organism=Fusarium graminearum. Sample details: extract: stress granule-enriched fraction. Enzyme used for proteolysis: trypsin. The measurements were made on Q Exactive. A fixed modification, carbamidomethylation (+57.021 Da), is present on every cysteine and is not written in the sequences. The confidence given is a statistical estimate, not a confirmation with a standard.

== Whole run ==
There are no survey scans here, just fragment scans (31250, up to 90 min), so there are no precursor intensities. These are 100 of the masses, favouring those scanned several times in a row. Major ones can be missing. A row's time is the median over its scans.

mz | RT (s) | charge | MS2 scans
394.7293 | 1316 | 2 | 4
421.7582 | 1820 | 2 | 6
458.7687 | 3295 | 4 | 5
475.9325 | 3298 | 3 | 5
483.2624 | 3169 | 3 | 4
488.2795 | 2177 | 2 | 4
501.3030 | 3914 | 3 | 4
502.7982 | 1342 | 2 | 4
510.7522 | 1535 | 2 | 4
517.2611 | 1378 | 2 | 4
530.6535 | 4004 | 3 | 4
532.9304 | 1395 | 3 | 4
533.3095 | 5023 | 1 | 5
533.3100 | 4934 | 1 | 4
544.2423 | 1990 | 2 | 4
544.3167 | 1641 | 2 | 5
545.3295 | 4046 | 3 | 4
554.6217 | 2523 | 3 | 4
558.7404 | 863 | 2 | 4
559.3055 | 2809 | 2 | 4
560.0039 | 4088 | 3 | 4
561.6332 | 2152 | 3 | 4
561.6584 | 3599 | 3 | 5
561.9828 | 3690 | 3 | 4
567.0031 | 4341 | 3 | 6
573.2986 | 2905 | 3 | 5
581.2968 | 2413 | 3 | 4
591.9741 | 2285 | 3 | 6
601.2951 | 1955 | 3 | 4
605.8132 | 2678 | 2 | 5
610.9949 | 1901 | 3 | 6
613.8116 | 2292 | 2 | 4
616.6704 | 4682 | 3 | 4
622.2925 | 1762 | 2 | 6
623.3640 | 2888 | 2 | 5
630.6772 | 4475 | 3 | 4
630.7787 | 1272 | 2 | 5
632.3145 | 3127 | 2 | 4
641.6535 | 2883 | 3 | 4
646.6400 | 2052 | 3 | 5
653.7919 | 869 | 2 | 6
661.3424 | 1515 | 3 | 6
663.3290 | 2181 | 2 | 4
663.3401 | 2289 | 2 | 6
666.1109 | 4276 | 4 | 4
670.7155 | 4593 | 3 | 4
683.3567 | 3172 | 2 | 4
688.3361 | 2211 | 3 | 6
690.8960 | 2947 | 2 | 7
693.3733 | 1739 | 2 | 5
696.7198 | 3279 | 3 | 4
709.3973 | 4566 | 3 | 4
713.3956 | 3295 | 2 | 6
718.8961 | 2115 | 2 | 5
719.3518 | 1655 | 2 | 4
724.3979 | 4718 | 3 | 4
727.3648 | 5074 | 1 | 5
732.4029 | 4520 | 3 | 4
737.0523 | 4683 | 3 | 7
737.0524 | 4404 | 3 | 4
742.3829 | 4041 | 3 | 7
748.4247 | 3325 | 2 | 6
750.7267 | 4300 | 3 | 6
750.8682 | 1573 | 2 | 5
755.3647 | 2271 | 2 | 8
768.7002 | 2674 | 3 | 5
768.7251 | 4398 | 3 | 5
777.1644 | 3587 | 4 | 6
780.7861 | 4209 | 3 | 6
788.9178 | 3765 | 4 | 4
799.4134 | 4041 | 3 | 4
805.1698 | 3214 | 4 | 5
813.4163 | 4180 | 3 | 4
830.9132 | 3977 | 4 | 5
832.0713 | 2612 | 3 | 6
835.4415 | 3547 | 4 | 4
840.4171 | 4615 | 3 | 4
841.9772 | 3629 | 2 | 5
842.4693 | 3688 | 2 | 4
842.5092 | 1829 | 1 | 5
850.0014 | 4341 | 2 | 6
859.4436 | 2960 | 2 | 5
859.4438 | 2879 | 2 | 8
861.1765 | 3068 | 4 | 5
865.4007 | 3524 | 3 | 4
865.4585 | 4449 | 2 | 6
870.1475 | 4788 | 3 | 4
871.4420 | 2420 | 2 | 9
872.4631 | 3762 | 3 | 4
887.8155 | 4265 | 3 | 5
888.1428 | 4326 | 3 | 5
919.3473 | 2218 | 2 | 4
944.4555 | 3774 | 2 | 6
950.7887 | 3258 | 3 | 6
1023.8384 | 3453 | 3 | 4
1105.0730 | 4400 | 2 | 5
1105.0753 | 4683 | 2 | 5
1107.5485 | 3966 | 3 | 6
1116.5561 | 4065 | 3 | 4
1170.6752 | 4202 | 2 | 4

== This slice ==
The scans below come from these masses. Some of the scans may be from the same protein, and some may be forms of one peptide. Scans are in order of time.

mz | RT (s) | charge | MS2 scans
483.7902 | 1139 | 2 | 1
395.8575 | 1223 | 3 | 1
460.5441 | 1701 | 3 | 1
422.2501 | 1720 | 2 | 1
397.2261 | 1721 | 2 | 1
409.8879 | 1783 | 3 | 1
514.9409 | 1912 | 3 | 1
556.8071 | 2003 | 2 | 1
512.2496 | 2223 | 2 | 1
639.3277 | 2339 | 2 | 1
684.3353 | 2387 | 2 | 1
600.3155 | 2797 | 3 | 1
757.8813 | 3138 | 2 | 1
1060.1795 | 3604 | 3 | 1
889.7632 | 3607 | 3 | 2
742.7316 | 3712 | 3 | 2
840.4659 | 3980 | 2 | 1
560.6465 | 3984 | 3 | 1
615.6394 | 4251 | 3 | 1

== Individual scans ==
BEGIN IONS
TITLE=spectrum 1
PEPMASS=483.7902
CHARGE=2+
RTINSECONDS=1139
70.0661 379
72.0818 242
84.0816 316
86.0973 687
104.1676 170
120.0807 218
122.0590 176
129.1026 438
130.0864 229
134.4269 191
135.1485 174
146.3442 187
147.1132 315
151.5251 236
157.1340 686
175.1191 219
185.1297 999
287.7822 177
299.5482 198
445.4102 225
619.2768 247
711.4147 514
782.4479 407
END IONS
Peptide call: ALALQPTPR
Match confidence: about even
Other contenders: none
Protein: Uncharacterized protein (orf99, A0A0E3X450, Gibberella zeae), if the peptide is right
Peak assignments: 70.0661: imm P; 86.0973: imm L/I; 157.1340: a2; 175.1191: y1; 185.1297: b2; 711.4147: y6; 782.4479: y7

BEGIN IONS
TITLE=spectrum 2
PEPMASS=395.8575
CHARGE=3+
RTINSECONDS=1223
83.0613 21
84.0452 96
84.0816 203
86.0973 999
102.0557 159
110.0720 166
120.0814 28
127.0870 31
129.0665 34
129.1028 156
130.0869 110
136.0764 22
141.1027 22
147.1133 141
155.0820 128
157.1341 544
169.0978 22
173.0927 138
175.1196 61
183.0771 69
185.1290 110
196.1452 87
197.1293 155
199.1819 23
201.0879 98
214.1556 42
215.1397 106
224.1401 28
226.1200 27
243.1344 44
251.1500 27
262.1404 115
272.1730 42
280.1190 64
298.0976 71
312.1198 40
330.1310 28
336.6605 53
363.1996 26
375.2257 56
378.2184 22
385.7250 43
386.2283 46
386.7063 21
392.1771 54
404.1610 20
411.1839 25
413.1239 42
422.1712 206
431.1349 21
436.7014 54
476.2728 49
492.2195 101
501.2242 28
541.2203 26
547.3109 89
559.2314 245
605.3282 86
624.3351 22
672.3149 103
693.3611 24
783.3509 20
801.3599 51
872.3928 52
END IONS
Peptide call: ALEAEIHCDK
Match confidence: almost certain
Other contenders: none
Protein: Uncharacterized protein (MDCFG202_LOCUS232233, A0A9N8RCJ1, Gibberella zeae)
Peak assignments: 84.0452: imm E-H2O; 84.0816: imm K-NH3; 86.0973: imm L/I; 102.0557: imm E; 110.0720: imm H; 129.1028: y1-H2O; 130.0869: y1-NH3; 147.1133: y1; 157.1341: a2; 173.0927: int. EA-CO; 183.0771: int. EA-H2O; 185.1290: b2; 201.0879: int. EA; 215.1397: int. LE-CO; 243.1344: int. LE; 251.1500: int. IH; 262.1404: y2; 280.1190: y4(2+); 298.0976: int. HC; 312.1198: int. EAE-H2O; 330.1310: int. EAE; 336.6605: y5(2+); 392.1771: y6-H2O(2+); 404.1610: y3-H2O; 411.1839: int. IHC; 413.1239: int. HCD; 422.1712: y3; 436.7014: y7(2+); 492.2195: y8-H2O(2+); 501.2242: y8(2+); 541.2203: y4-H2O; 559.2314: y4; 672.3149: y5; 783.3509: y6-H2O; 801.3599: y6; 872.3928: y7

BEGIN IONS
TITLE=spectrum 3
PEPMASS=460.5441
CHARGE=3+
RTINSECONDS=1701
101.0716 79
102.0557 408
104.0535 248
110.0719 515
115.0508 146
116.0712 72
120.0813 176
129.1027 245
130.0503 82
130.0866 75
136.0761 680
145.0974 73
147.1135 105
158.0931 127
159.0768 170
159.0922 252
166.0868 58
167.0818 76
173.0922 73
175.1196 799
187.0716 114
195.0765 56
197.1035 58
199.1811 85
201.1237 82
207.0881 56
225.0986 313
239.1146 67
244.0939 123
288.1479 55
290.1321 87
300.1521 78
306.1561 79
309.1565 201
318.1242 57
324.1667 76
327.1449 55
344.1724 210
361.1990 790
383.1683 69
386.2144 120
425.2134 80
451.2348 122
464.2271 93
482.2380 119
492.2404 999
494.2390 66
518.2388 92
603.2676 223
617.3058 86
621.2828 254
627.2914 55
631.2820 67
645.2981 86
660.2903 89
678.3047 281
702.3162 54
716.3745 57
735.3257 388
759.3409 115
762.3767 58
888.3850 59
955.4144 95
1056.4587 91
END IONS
Peptide call: VSHTGYGGEMWR
Match confidence: almost certain
Other contenders: none
Protein: Uncharacterized protein (MDCFG202_LOCUS232233, A0A9N8RCJ1, Gibberella zeae)
Peak assignments: 102.0557: imm E; 104.0535: imm M; 110.0719: imm H; 115.0508: int. GG; 136.0761: imm Y; 158.0931: y1-NH3; 159.0768: int. TG; 159.0922: imm W; 175.1196: y1; 187.0716: int. GE; 197.1035: int. SH-CO; 207.0881: int. SH-H2O; 225.0986: int. SH; 239.1146: int. HT; 244.0939: int. GGE; 306.1561: b3-H2O; 324.1667: b3; 344.1724: y2-NH3; 361.1990: y2; 383.1683: int. SHTG; 425.2134: b4; 464.2271: b5-H2O; 482.2380: b5; 492.2404: y3; 603.2676: y4-H2O; 617.3058: a6; 621.2828: y4; 627.2914: b6-H2O; 645.2981: b6; 660.2903: y5-H2O; 678.3047: y5; 702.3162: b7; 735.3257: y6; 759.3409: b8; 888.3850: b9; 955.4144: y8; 1056.4587: y9

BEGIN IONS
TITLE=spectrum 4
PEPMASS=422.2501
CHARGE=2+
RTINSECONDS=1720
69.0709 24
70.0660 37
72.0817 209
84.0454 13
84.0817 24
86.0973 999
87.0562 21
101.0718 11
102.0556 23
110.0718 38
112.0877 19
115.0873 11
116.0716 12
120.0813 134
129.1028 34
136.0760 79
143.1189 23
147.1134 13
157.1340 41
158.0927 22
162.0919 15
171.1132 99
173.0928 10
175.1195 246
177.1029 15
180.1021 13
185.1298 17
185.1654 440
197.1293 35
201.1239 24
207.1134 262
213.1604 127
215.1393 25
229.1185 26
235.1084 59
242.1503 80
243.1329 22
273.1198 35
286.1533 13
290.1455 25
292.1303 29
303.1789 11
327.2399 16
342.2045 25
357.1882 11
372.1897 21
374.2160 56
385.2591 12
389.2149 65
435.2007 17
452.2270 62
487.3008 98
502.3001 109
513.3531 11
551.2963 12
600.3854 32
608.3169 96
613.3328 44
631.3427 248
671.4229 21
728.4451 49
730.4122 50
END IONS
Peptide call: IVEIVDR
Match confidence: almost certain
Other contenders: none
Protein: Cytoskeleton-associated protein (FUG_LOCUS245004, A0A2H3FVA5, Gibberella zeae)
Peak assignments: 72.0817: imm V; 84.0454: imm E-H2O; 86.0973: imm L/I; 102.0556: imm E; 112.0877: imm R-NH3; 158.0927: y1-NH3; 175.1195: y1; 185.1654: a2; 201.1239: int. VE-CO; 213.1604: b2; 215.1393: int. EI-CO; 229.1185: int. VE; 243.1329: int. EI; 273.1198: y2-NH3; 290.1455: y2; 342.2045: b3; 372.1897: y3-NH3; 389.2149: y3; 502.3001: y4; 613.3328: y5-H2O; 631.3427: y5; 730.4122: y6

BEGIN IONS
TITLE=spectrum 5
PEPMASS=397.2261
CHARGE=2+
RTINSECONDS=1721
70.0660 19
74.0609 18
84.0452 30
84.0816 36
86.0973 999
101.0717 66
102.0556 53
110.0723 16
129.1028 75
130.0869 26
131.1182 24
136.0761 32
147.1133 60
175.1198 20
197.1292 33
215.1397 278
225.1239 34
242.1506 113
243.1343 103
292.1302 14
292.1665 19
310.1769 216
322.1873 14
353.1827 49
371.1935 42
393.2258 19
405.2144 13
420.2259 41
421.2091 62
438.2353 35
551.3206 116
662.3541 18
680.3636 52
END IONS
Peptide call: LELSGFK
Match confidence: highly likely
Other contenders: none
Protein: Chromosome 1, complete genome (FGRAMPH1_01T08459, A0A098DC60, Gibberella zeae)
Peak assignments: 84.0452: imm E-H2O; 84.0816: imm K-NH3; 86.0973: imm L/I; 102.0556: imm E; 129.1028: y1-H2O; 130.0869: y1-NH3; 147.1133: y1; 215.1397: a2; 225.1239: b2-H2O; 243.1343: b2; 292.1302: int. SGF; 405.2144: int. LSGF; 420.2259: y4-H2O; 421.2091: y4-NH3; 438.2353: y4; 551.3206: y5; 662.3541: y6-H2O; 680.3636: y6

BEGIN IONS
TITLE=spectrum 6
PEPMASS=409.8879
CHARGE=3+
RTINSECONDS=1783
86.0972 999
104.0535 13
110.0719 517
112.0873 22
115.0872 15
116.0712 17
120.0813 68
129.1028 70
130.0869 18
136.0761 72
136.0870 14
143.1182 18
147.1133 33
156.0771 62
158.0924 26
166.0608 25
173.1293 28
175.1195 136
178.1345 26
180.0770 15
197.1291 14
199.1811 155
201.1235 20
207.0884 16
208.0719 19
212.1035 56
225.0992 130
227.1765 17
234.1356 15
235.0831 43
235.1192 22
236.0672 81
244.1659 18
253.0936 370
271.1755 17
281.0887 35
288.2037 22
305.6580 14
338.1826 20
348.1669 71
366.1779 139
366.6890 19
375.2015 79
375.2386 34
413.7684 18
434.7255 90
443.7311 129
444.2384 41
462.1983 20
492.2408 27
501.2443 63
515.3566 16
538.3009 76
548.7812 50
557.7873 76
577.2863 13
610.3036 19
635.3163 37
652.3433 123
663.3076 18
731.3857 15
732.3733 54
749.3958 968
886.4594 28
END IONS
Peptide call: LLDHPNYSIR
Match confidence: almost certain
Other contenders: none
Protein: Cytoskeleton-associated protein (FUG_LOCUS245004, A0A2H3FVA5, Gibberella zeae)
Peak assignments: 86.0972: imm L/I; 110.0719: imm H; 112.0873: imm R-NH3; 136.0761: imm Y; 158.0924: y1-NH3; 173.1293: int. SI-CO; 175.1195: y1; 199.1811: a2; 201.1235: int. SI; 212.1035: int. PN; 225.0992: int. DH-CO; 227.1765: b2; 235.1192: int. HP; 253.0936: int. DH; 271.1755: y2-NH3; 288.2037: y2; 366.1779: int. LDH; 366.6890: y6-NH3(2+); 375.2015: y6(2+); 375.2386: y3; 434.7255: y7-H2O(2+); 443.7311: y7(2+); 462.1983: int. PNYS; 492.2408: y8-H2O(2+); 501.2443: y8(2+); 538.3009: y4; 548.7812: y9-H2O(2+); 557.7873: y9(2+); 635.3163: y5-NH3; 652.3433: y5; 731.3857: y6-H2O; 732.3733: y6-NH3; 749.3958: y6; 886.4594: y7

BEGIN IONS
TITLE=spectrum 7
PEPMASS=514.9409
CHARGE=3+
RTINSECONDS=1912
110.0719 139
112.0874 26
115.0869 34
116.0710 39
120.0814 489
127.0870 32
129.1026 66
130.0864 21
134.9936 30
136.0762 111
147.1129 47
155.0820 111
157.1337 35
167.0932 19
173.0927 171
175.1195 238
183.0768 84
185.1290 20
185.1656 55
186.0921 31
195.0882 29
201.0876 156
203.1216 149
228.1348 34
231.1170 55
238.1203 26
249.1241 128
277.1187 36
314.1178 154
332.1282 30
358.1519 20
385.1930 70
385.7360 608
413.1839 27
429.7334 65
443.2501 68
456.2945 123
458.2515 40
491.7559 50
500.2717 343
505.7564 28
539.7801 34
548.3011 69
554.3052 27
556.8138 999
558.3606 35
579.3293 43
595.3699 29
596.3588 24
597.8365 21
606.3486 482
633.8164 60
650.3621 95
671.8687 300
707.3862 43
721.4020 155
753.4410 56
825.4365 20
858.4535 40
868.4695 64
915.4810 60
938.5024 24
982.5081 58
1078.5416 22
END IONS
Peptide call: EAMVLNDGTRPLAR
Match confidence: almost certain
Other contenders: none
Protein: Cytoskeleton-associated protein (FUG_LOCUS245004, A0A2H3FVA5, Gibberella zeae)
Peak assignments: 112.0874: imm R-NH3; 157.1337: int. LA-CO; 173.0927: a2; 175.1195: y1; 183.0768: b2-H2O; 185.1290: int. LA; 201.0876: b2; 203.1216: int. MV-CO; 228.1348: int. LN; 231.1170: int. MV; 314.1178: b3-H2O; 332.1282: b3; 385.7360: y7(2+); 413.1839: b4-H2O; 443.2501: y8(2+); 456.2945: y4; 491.7559: y9-NH3(2+); 500.2717: y9(2+); 548.3011: y10-NH3(2+); 556.8138: y10(2+); 595.3699: y5-NH3; 597.8365: y11-NH3(2+); 606.3486: y11(2+); 671.8687: y12(2+); 707.3862: y13(2+); 753.4410: y7-NH3; 868.4695: y8-NH3; 982.5081: y9-NH3
Probably co-isolated: FESTYGHAASFVAR (3+), giving 277.1187: b2; 579.3293: y5; 650.3621: y6; 721.4020: y7; 915.4810: y9; 1078.5416: y10

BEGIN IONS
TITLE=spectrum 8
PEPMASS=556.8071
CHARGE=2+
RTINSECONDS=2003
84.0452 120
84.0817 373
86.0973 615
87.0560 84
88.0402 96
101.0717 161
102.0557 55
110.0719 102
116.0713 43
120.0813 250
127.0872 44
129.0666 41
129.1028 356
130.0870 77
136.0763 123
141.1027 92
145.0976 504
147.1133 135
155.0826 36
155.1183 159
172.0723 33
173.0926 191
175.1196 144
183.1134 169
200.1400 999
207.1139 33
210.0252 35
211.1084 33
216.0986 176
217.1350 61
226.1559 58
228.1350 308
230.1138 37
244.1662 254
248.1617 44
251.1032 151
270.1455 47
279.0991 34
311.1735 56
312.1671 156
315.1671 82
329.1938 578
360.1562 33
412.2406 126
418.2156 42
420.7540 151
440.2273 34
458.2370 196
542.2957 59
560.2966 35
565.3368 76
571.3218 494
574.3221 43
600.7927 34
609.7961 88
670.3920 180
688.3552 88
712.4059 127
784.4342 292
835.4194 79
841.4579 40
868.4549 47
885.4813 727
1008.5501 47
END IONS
Peptide call: NITNVIEPGR
Match confidence: almost certain
Other contenders: none
Protein: Pyruvate kinase (FUG_LOCUS343281, A0A2H3HCS9, Gibberella zeae)
Peak assignments: 84.0452: imm E-H2O; 86.0973: imm L/I; 87.0560: a1; 102.0557: imm E; 127.0872: int. PG-CO; 155.0826: int. PG; 175.1196: y1; 200.1400: a2; 211.1084: b2-NH3; 216.0986: int. TN; 228.1350: b2; 311.1735: b3-H2O; 312.1671: y3-NH3; 315.1671: int. TNV; 329.1938: y3; 440.2273: y4-H2O; 458.2370: y4; 542.2957: b5; 571.3218: y5; 670.3920: y6; 868.4549: y8-NH3; 885.4813: y8

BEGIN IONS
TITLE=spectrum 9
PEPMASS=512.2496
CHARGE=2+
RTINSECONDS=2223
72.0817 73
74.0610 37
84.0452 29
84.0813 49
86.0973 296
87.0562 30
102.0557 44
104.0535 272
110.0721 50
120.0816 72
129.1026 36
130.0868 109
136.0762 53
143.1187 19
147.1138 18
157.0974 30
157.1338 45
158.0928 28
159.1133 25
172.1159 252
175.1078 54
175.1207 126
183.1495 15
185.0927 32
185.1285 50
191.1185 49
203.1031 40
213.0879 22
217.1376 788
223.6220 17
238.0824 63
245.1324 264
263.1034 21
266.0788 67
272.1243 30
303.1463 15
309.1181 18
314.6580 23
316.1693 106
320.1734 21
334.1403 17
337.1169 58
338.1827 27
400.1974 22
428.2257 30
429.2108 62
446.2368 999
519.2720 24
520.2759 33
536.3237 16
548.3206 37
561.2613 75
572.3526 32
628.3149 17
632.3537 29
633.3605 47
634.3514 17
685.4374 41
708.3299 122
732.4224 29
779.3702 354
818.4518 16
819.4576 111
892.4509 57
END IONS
Peptide call: MLAFDPSSR
Match confidence: almost certain
Other contenders: none
Protein: mitogen-activated protein kinase (MDCFG202_LOCUS434190, A0A9N8RJX1, Gibberella zeae)
Peak assignments: 86.0973: imm L/I; 104.0535: imm M; 120.0816: imm F; 157.0974: int. PS-CO; 157.1338: int. LA-CO; 158.0928: y1-NH3; 175.1207: y1; 185.0927: int. PS; 185.1285: int. LA; 213.0879: int. DP; 217.1376: a2; 223.6220: y4(2+); 245.1324: b2; 263.1034: int. FD; 272.1243: int. PSS; 316.1693: b3; 334.1403: int. AFD; 428.2257: y4-H2O; 429.2108: y4-NH3; 446.2368: y4; 561.2613: y5; 708.3299: y6; 779.3702: y7; 892.4509: y8

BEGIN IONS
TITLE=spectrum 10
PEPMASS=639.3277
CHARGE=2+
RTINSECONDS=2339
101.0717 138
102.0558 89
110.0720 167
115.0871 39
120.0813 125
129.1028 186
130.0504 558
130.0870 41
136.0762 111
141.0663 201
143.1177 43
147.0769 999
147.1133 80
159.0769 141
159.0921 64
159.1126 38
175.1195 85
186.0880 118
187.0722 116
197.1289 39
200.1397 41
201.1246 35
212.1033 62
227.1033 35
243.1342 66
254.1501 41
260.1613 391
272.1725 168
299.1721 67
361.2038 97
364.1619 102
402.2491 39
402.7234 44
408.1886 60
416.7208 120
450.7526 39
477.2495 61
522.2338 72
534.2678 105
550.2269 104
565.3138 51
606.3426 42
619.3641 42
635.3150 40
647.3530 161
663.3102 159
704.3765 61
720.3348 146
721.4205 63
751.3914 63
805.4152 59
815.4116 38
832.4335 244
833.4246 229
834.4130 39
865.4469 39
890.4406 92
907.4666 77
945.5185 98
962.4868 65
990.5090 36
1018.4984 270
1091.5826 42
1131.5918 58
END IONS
Peptide call: ADPEHLGIGQLQ
Match confidence: almost certain
Other contenders: none
Protein: Pyruvate kinase (FUG_LOCUS343281, A0A2H3HCS9, Gibberella zeae)
Peak assignments: 101.0717: imm Q; 102.0558: imm E; 110.0720: imm H; 130.0504: y1-NH3; 147.0769: y1; 159.0769: a2; 186.0880: int. GQ; 187.0722: b2; 227.1033: int. PE; 243.1342: y2-NH3; 260.1613: y2; 299.1721: int. IGQ; 364.1619: int. PEH; 477.2495: int. PEHL; 522.2338: a5; 534.2678: int. PEHLG; 550.2269: b5; 635.3150: a6; 647.3530: int. PEHLGI; 663.3102: b6; 720.3348: b7; 815.4116: b8-H2O; 833.4246: b8; 890.4406: b9; 990.5090: a10; 1018.4984: b10; 1091.5826: y10; 1131.5918: b11

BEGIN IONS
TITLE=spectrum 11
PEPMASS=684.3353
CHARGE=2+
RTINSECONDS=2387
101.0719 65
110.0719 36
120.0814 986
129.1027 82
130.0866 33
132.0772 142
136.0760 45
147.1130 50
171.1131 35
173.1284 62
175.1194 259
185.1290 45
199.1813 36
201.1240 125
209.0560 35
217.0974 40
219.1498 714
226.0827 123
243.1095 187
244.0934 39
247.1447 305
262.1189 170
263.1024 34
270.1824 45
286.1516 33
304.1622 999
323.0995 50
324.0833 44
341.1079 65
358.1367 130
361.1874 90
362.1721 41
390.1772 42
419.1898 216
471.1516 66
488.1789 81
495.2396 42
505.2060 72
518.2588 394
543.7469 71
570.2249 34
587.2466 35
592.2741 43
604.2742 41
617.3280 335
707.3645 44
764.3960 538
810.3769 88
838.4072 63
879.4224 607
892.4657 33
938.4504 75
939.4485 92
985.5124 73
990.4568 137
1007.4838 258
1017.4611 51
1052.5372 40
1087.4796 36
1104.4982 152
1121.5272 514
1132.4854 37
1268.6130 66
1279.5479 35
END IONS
Peptide call: VFNQDFVVDER
Match confidence: almost certain
Other contenders: none
Protein: mitogen-activated protein kinase (MDCFG202_LOCUS434190, A0A9N8RJX1, Gibberella zeae)
Peak assignments: 101.0719: imm Q; 120.0814: imm F; 175.1194: y1; 219.1498: a2; 243.1095: int. NQ; 244.0934: int. QD; 247.1447: b2; 262.1189: int. FN; 263.1024: int. DF; 286.1516: y2-H2O; 304.1622: y2; 358.1367: int. NQD; 361.1874: b3; 362.1721: int. DFV; 390.1772: int. FNQ; 419.1898: y3; 495.2396: y8-H2O(2+); 505.2060: int. FNQD; 518.2588: y4; 587.2466: b5-NH3; 604.2742: b5; 617.3280: y5; 764.3960: y6; 879.4224: y7; 990.4568: y8-NH3; 1007.4838: y8; 1104.4982: y9-NH3; 1121.5272: y9

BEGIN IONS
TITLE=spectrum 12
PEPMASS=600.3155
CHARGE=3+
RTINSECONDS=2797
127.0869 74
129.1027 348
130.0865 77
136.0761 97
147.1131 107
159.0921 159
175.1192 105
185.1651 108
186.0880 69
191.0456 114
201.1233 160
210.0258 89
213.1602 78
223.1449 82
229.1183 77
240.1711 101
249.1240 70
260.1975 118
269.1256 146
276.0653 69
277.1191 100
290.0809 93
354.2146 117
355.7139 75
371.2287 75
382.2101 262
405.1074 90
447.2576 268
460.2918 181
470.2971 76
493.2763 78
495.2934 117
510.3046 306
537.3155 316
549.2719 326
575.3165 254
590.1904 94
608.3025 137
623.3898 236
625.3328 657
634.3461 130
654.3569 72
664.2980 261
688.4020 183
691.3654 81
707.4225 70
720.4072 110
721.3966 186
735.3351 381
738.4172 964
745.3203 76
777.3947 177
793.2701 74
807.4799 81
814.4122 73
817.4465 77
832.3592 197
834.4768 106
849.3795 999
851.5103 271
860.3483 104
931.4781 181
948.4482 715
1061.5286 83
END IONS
Peptide call: DLKPGNLLVNADCELK
Match confidence: almost certain
Other contenders: none
Protein: mitogen-activated protein kinase (MDCFG202_LOCUS434190, A0A9N8RJX1, Gibberella zeae)
Peak assignments: 129.1027: y1-H2O; 130.0865: y1-NH3; 147.1131: y1; 185.1651: int. LV-CO; 186.0880: int. NA; 201.1233: a2; 213.1602: int. LV; 229.1183: b2; 260.1975: y2; 269.1256: int. PGN; 276.0653: int. DC; 290.0809: int. CE; 371.2287: y3-H2O; 382.2101: int. PGNL; 405.1074: int. DCE; 493.2763: b5-H2O; 495.2934: int. PGNLL; 549.2719: y4; 608.3025: b6-NH3; 625.3328: b6; 664.2980: y5; 720.4072: b7-H2O; 721.3966: b7-NH3; 735.3351: y6; 738.4172: b7; 832.3592: y7-NH3; 834.4768: b8-NH3; 849.3795: y7; 948.4482: y8; 1061.5286: y9

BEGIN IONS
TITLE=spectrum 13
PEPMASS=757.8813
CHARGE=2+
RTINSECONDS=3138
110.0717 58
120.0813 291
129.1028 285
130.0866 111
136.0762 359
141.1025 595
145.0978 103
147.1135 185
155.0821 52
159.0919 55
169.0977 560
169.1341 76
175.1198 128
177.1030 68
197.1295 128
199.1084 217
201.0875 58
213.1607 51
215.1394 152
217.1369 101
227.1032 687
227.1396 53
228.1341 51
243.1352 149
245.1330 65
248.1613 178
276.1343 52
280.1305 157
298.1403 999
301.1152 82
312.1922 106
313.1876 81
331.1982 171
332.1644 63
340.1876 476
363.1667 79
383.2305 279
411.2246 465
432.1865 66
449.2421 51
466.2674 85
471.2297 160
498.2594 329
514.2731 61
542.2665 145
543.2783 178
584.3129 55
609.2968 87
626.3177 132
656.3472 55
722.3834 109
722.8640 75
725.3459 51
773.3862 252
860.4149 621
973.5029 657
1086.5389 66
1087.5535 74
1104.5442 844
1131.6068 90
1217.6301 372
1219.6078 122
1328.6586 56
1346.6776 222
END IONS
Peptide call: APEIMLSFQSYTK
Match confidence: almost certain
Other contenders: none
Protein: mitogen-activated protein kinase (MDCFG202_LOCUS434190, A0A9N8RJX1, Gibberella zeae)
Peak assignments: 120.0813: imm F; 129.1028: y1-H2O; 130.0866: y1-NH3; 136.0762: imm Y; 141.1025: a2; 147.1135: y1; 169.0977: b2; 199.1084: int. PE-CO; 215.1394: int. EI-CO; 217.1369: int. IM-CO; 227.1032: int. PE; 243.1352: int. EI; 245.1330: int. IM; 248.1613: y2; 276.1343: int. FQ; 280.1305: b3-H2O; 298.1403: b3; 332.1644: int. MLS; 340.1876: int. PEI; 363.1667: int. SFQ; 383.2305: a4; 411.2246: b4; 471.2297: int. PEIM; 498.2594: y4; 514.2731: a5; 542.2665: b5; 584.3129: int. PEIML; 609.2968: y5-NH3; 626.3177: y5; 773.3862: y6; 860.4149: y7; 973.5029: y8; 1086.5389: b10-H2O; 1104.5442: b10; 1217.6301: y10; 1328.6586: y11-H2O; 1346.6776: y11

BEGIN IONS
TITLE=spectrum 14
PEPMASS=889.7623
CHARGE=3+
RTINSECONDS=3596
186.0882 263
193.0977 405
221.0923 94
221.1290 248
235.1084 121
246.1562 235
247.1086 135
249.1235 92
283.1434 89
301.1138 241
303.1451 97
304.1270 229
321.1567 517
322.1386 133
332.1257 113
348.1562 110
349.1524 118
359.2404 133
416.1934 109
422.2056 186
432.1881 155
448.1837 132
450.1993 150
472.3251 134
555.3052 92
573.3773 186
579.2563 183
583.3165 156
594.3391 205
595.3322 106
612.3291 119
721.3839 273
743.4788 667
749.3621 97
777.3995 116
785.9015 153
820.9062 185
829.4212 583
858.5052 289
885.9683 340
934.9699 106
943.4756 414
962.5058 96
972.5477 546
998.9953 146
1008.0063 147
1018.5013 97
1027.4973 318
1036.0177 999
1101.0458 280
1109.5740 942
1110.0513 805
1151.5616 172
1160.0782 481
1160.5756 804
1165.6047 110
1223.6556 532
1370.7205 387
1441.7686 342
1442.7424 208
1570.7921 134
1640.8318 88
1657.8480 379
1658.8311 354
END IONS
Peptide call: no peptide assigned

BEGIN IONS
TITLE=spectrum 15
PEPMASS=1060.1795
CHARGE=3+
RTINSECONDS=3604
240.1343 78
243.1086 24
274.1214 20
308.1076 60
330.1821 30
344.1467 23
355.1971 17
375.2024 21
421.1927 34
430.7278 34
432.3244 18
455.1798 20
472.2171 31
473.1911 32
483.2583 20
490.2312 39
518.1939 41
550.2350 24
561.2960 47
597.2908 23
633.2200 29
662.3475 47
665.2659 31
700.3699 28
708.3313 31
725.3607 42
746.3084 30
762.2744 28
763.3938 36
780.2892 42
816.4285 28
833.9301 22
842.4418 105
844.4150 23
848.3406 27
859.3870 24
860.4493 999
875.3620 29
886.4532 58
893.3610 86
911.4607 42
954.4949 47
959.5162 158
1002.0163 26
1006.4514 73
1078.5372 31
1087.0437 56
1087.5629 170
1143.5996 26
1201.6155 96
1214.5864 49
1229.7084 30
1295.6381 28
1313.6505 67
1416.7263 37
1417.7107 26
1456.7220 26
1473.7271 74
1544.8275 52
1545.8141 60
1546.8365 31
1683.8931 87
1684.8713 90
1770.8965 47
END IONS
Peptide call: no peptide assigned

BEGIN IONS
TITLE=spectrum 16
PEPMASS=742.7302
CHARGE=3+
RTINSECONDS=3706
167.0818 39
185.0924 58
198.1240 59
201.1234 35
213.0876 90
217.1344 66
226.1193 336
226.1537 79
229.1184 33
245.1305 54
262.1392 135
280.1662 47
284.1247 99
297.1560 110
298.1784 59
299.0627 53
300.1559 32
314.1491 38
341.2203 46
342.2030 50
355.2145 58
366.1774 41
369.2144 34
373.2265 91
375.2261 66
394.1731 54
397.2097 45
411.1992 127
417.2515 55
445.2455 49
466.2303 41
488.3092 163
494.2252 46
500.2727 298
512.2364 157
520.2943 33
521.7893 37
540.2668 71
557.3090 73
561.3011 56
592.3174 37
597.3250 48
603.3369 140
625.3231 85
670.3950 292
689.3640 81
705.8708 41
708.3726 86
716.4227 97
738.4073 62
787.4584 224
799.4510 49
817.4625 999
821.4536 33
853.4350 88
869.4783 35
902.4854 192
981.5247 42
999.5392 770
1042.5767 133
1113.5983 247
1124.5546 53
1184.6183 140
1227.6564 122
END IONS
Peptide call: KPFPSLFPQANPDALDLLDK
Match confidence: almost certain
Other contenders: none
Protein: mitogen-activated protein kinase (MDCFG202_LOCUS434190, A0A9N8RJX1, Gibberella zeae)
Peak assignments: 167.0818: int. PS-H2O; 185.0924: int. PS; 198.1240: int. PQ-CO; 201.1234: int. SL; 213.0876: int. PD; 217.1344: int. PF-CO; 226.1193: int. PQ; 226.1537: b2; 229.1184: int. LD; 245.1305: int. PF; 262.1392: y2; 280.1662: int. PSL-H2O; 284.1247: int. PDA; 297.1560: int. PQA; 298.1784: int. PSL; 300.1559: int. DAL; 314.1491: int. QAN; 342.2030: int. LDL; 355.2145: b3-H2O; 373.2265: b3; 375.2261: y3; 397.2097: int. PDAL; 411.1992: int. PQAN; 445.2455: int. FPSL; 488.3092: y4; 500.2727: y9(2+); 512.2364: int. PDALD; 521.7893: b9(2+); 557.3090: b5; 603.3369: y5; 625.3231: int. PDALDL; 670.3950: b6; 689.3640: int. PFPSLF; 716.4227: y6; 787.4584: y7; 799.4510: b7-H2O; 817.4625: b7; 902.4854: y8; 981.5247: y9-H2O; 999.5392: y9; 1042.5767: b9; 1113.5983: parent(2+); 1184.6183: y11; 1227.6564: b11

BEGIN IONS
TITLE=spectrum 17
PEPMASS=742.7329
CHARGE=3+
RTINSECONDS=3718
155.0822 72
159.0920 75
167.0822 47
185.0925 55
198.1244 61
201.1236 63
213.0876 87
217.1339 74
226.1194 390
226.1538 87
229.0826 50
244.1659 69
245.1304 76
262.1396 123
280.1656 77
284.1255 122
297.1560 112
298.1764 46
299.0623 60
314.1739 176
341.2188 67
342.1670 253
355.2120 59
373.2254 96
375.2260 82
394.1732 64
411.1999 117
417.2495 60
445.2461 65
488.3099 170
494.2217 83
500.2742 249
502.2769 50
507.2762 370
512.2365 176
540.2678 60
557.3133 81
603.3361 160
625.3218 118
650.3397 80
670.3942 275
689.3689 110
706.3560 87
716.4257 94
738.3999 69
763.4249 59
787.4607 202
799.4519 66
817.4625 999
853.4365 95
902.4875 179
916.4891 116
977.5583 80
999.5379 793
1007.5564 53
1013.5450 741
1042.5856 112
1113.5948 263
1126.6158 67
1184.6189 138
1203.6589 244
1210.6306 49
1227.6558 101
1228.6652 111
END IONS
The same precursor as scan 16 and at about the same time. The peaks in common include scan 16's y4, y5, y6, y7, y8, y9, y9(2+) and y11.
Peptide call: KPFPSLFPQANPDALDLLDK
Match confidence: almost certain
Other contenders: none
Protein: mitogen-activated protein kinase (MDCFG202_LOCUS434190, A0A9N8RJX1, Gibberella zeae)
Peak assignments: 167.0822: int. PS-H2O; 185.0925: int. PS; 198.1244: int. PQ-CO; 201.1236: int. SL; 213.0876: int. PD; 217.1339: int. PF-CO; 226.1194: int. PQ; 226.1538: b2; 245.1304: int. PF; 262.1396: y2; 280.1656: int. PSL-H2O; 284.1255: int. PDA; 297.1560: int. PQA; 298.1764: int. PSL; 355.2120: b3-H2O; 373.2254: b3; 375.2260: y3; 411.1999: int. PQAN; 445.2461: int. FPSL; 488.3099: y4; 500.2742: y9(2+); 512.2365: int. PDALD; 557.3133: b5; 603.3361: y5; 625.3218: int. PDALDL; 670.3942: b6; 689.3689: int. PFPSLF; 716.4257: y6; 787.4607: y7; 799.4519: b7-H2O; 817.4625: b7; 902.4875: y8; 999.5379: y9; 1042.5856: b9; 1113.5948: parent(2+); 1184.6189: y11; 1210.6306: b11-NH3; 1227.6558: b11; 1228.6652: b11 iso1

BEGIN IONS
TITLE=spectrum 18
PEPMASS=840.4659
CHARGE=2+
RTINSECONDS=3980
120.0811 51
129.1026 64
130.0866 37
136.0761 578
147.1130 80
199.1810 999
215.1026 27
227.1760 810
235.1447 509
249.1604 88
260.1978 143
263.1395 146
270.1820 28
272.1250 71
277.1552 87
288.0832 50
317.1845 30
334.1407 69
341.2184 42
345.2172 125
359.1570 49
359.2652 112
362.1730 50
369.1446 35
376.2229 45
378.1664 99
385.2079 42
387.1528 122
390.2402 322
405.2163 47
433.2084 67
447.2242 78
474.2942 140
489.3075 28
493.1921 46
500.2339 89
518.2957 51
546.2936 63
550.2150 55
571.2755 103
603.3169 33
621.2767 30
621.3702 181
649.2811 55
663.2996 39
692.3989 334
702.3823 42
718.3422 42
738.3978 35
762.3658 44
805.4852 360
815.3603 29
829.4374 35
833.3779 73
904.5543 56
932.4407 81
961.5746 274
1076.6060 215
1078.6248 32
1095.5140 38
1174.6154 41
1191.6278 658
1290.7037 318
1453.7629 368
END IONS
Peptide call: IIYVDDGVLAFDVLK
Match confidence: almost certain
Other contenders: none
Protein: Pyruvate kinase (FUG_LOCUS343281, A0A2H3HCS9, Gibberella zeae)
Peak assignments: 120.0811: imm F; 129.1026: y1-H2O; 130.0866: y1-NH3; 136.0761: imm Y; 147.1130: y1; 199.1810: a2; 215.1026: int. VD; 227.1760: b2; 235.1447: int. YV-CO; 249.1604: int. IY-CO; 260.1978: y2; 263.1395: int. YV; 270.1820: int. GVL; 272.1250: int. DGV; 277.1552: int. IY; 288.0832: int. DDG; 334.1407: int. AFD; 341.2184: int. GVLA; 359.2652: y3; 362.1730: int. FDV; 376.2229: int. IYV; 378.1664: int. YVD; 385.2079: int. DGVL; 387.1528: int. VDDG; 390.2402: b3; 433.2084: int. AFDV; 447.2242: int. LAFD; 474.2942: y4; 489.3075: b4; 493.1921: int. YVDD; 692.3989: y6; 805.4852: y7; 904.5543: y8; 961.5746: y9; 1076.6060: y10; 1174.6154: y11-NH3; 1191.6278: y11; 1290.7037: y12; 1453.7629: y13

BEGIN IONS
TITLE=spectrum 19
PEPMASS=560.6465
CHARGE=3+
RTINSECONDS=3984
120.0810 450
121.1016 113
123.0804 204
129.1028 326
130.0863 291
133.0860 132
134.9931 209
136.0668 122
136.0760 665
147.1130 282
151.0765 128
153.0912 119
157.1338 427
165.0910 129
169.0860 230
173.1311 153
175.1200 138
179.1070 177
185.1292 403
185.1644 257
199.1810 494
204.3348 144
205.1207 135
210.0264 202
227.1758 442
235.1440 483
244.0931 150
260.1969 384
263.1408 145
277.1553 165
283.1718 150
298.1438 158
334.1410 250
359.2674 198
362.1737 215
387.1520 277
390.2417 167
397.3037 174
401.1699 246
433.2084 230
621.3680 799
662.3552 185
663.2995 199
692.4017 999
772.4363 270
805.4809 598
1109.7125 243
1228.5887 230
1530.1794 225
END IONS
The same neutral mass as scan 18, at another charge and at about the same time. The peaks in common include scan 18's b2, b3, y1, y2, y3, y6 and y7.
Peptide call: IIYVDDGVLAFDVLK
Match confidence: almost certain
Other contenders: none
Protein: Pyruvate kinase (FUG_LOCUS343281, A0A2H3HCS9, Gibberella zeae)
Peak assignments: 120.0810: imm F; 129.1028: y1-H2O; 130.0863: y1-NH3; 136.0760: imm Y; 147.1130: y1; 157.1338: int. LA-CO; 185.1292: int. LA; 199.1810: a2; 227.1758: b2; 235.1440: int. YV-CO; 260.1969: y2; 263.1408: int. YV; 277.1553: int. IY; 334.1410: int. AFD; 359.2674: y3; 362.1737: int. FDV; 387.1520: int. VDDG; 390.2417: b3; 433.2084: int. AFDV; 621.3680: y5; 692.4017: y6; 805.4809: y7

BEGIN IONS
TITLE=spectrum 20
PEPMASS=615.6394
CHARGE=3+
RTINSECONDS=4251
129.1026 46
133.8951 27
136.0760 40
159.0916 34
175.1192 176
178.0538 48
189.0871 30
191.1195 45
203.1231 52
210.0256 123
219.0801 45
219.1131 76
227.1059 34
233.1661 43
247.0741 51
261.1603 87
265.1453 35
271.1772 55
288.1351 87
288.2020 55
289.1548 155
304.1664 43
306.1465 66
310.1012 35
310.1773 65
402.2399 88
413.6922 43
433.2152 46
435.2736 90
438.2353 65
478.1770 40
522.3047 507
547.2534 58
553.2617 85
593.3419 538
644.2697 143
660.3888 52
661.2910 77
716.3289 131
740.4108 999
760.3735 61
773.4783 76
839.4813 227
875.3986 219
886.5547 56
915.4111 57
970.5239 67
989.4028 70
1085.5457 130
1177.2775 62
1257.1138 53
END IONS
Peptide call: FGVENNVDMVFASFIR
Match confidence: almost certain
Other contenders: none
Protein: Pyruvate kinase (FUG_LOCUS343281, A0A2H3HCS9, Gibberella zeae)
Peak assignments: 175.1192: y1; 191.1195: int. FA-CO; 219.0801: int. DM-CO; 219.1131: int. FA; 233.1661: int. FI-CO; 247.0741: int. DM; 261.1603: int. FI; 271.1772: y2-NH3; 288.1351: int. FAS-H2O; 288.2020: y2; 304.1664: b3; 306.1465: int. FAS; 433.2152: b4; 435.2736: y3; 522.3047: y4; 547.2534: b5; 593.3419: y5; 644.2697: b6-NH3; 661.2910: b6; 740.4108: y6; 760.3735: b7; 839.4813: y7; 875.3986: b8; 970.5239: y8; 989.4028: b9-NH3; 1085.5457: y9

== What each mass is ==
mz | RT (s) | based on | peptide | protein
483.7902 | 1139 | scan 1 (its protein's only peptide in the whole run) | ALALQPTPR (only a guess) | orf99, if the peptide is right (rests on one peptide)
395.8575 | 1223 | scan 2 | ALEAEIHCDK | Uncharacterized protein (A0A9N8RCJ1)
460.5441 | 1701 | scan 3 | VSHTGYGGEMWR | Uncharacterized protein (A0A9N8RCJ1)
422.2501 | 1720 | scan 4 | IVEIVDR | Cytoskeleton-associated protein (A0A2H3FVA5)
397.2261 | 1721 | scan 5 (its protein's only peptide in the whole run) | LELSGFK | Chromosome 1, complete genome (A0A098DC60) (rests on one peptide)
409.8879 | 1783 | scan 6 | LLDHPNYSIR | Cytoskeleton-associated protein (A0A2H3FVA5)
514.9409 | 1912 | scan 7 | EAMVLNDGTRPLAR | Cytoskeleton-associated protein (A0A2H3FVA5)
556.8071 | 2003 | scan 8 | NITNVIEPGR | Pyruvate kinase (A0A2H3HCS9)
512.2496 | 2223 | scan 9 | MLAFDPSSR | mitogen-activated protein kinase (A0A9N8RJX1)
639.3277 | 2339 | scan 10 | ADPEHLGIGQLQ | Pyruvate kinase (A0A2H3HCS9)
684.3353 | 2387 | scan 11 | VFNQDFVVDER | mitogen-activated protein kinase (A0A9N8RJX1)
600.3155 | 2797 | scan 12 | DLKPGNLLVNADCELK | mitogen-activated protein kinase (A0A9N8RJX1)
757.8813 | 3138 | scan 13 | APEIMLSFQSYTK | mitogen-activated protein kinase (A0A9N8RJX1)
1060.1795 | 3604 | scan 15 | no label | -
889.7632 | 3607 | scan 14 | no label | -
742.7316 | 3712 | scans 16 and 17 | KPFPSLFPQANPDALDLLDK | mitogen-activated protein kinase (A0A9N8RJX1)
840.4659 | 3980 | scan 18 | IIYVDDGVLAFDVLK | Pyruvate kinase (A0A2H3HCS9)
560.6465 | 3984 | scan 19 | IIYVDDGVLAFDVLK | Pyruvate kinase (A0A2H3HCS9)
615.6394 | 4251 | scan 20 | FGVENNVDMVFASFIR | Pyruvate kinase (A0A2H3HCS9)

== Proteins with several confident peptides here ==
- Scans 2 and 3: 2 peptides of Uncharacterized protein (MDCFG202_LOCUS232233, A0A9N8RCJ1, Gibberella zeae). These scans cover residues 38-47 and 103-114 of its 285 residues.
- Scans 4, 6 and 7: 3 peptides of Cytoskeleton-associated protein (FUG_LOCUS245004, A0A2H3FVA5, Gibberella zeae). These scans cover residues 71-80, 232-238 and 307-320 of its 332 residues.
- Scans 8, 10, 18, 19 and 20: 4 peptides of Pyruvate kinase (FUG_LOCUS343281, A0A2H3HCS9, Gibberella zeae). These scans cover residues 157-181, 226-241 and 529-540 of its 540 residues.
- Scans 9, 11, 12, 13, 16 and 17: 5 peptides of mitogen-activated protein kinase (MDCFG202_LOCUS434190, A0A9N8RJX1, Gibberella zeae). These scans cover residues 12-22, 161-176, 208-220 and 286-314 of its 428 residues.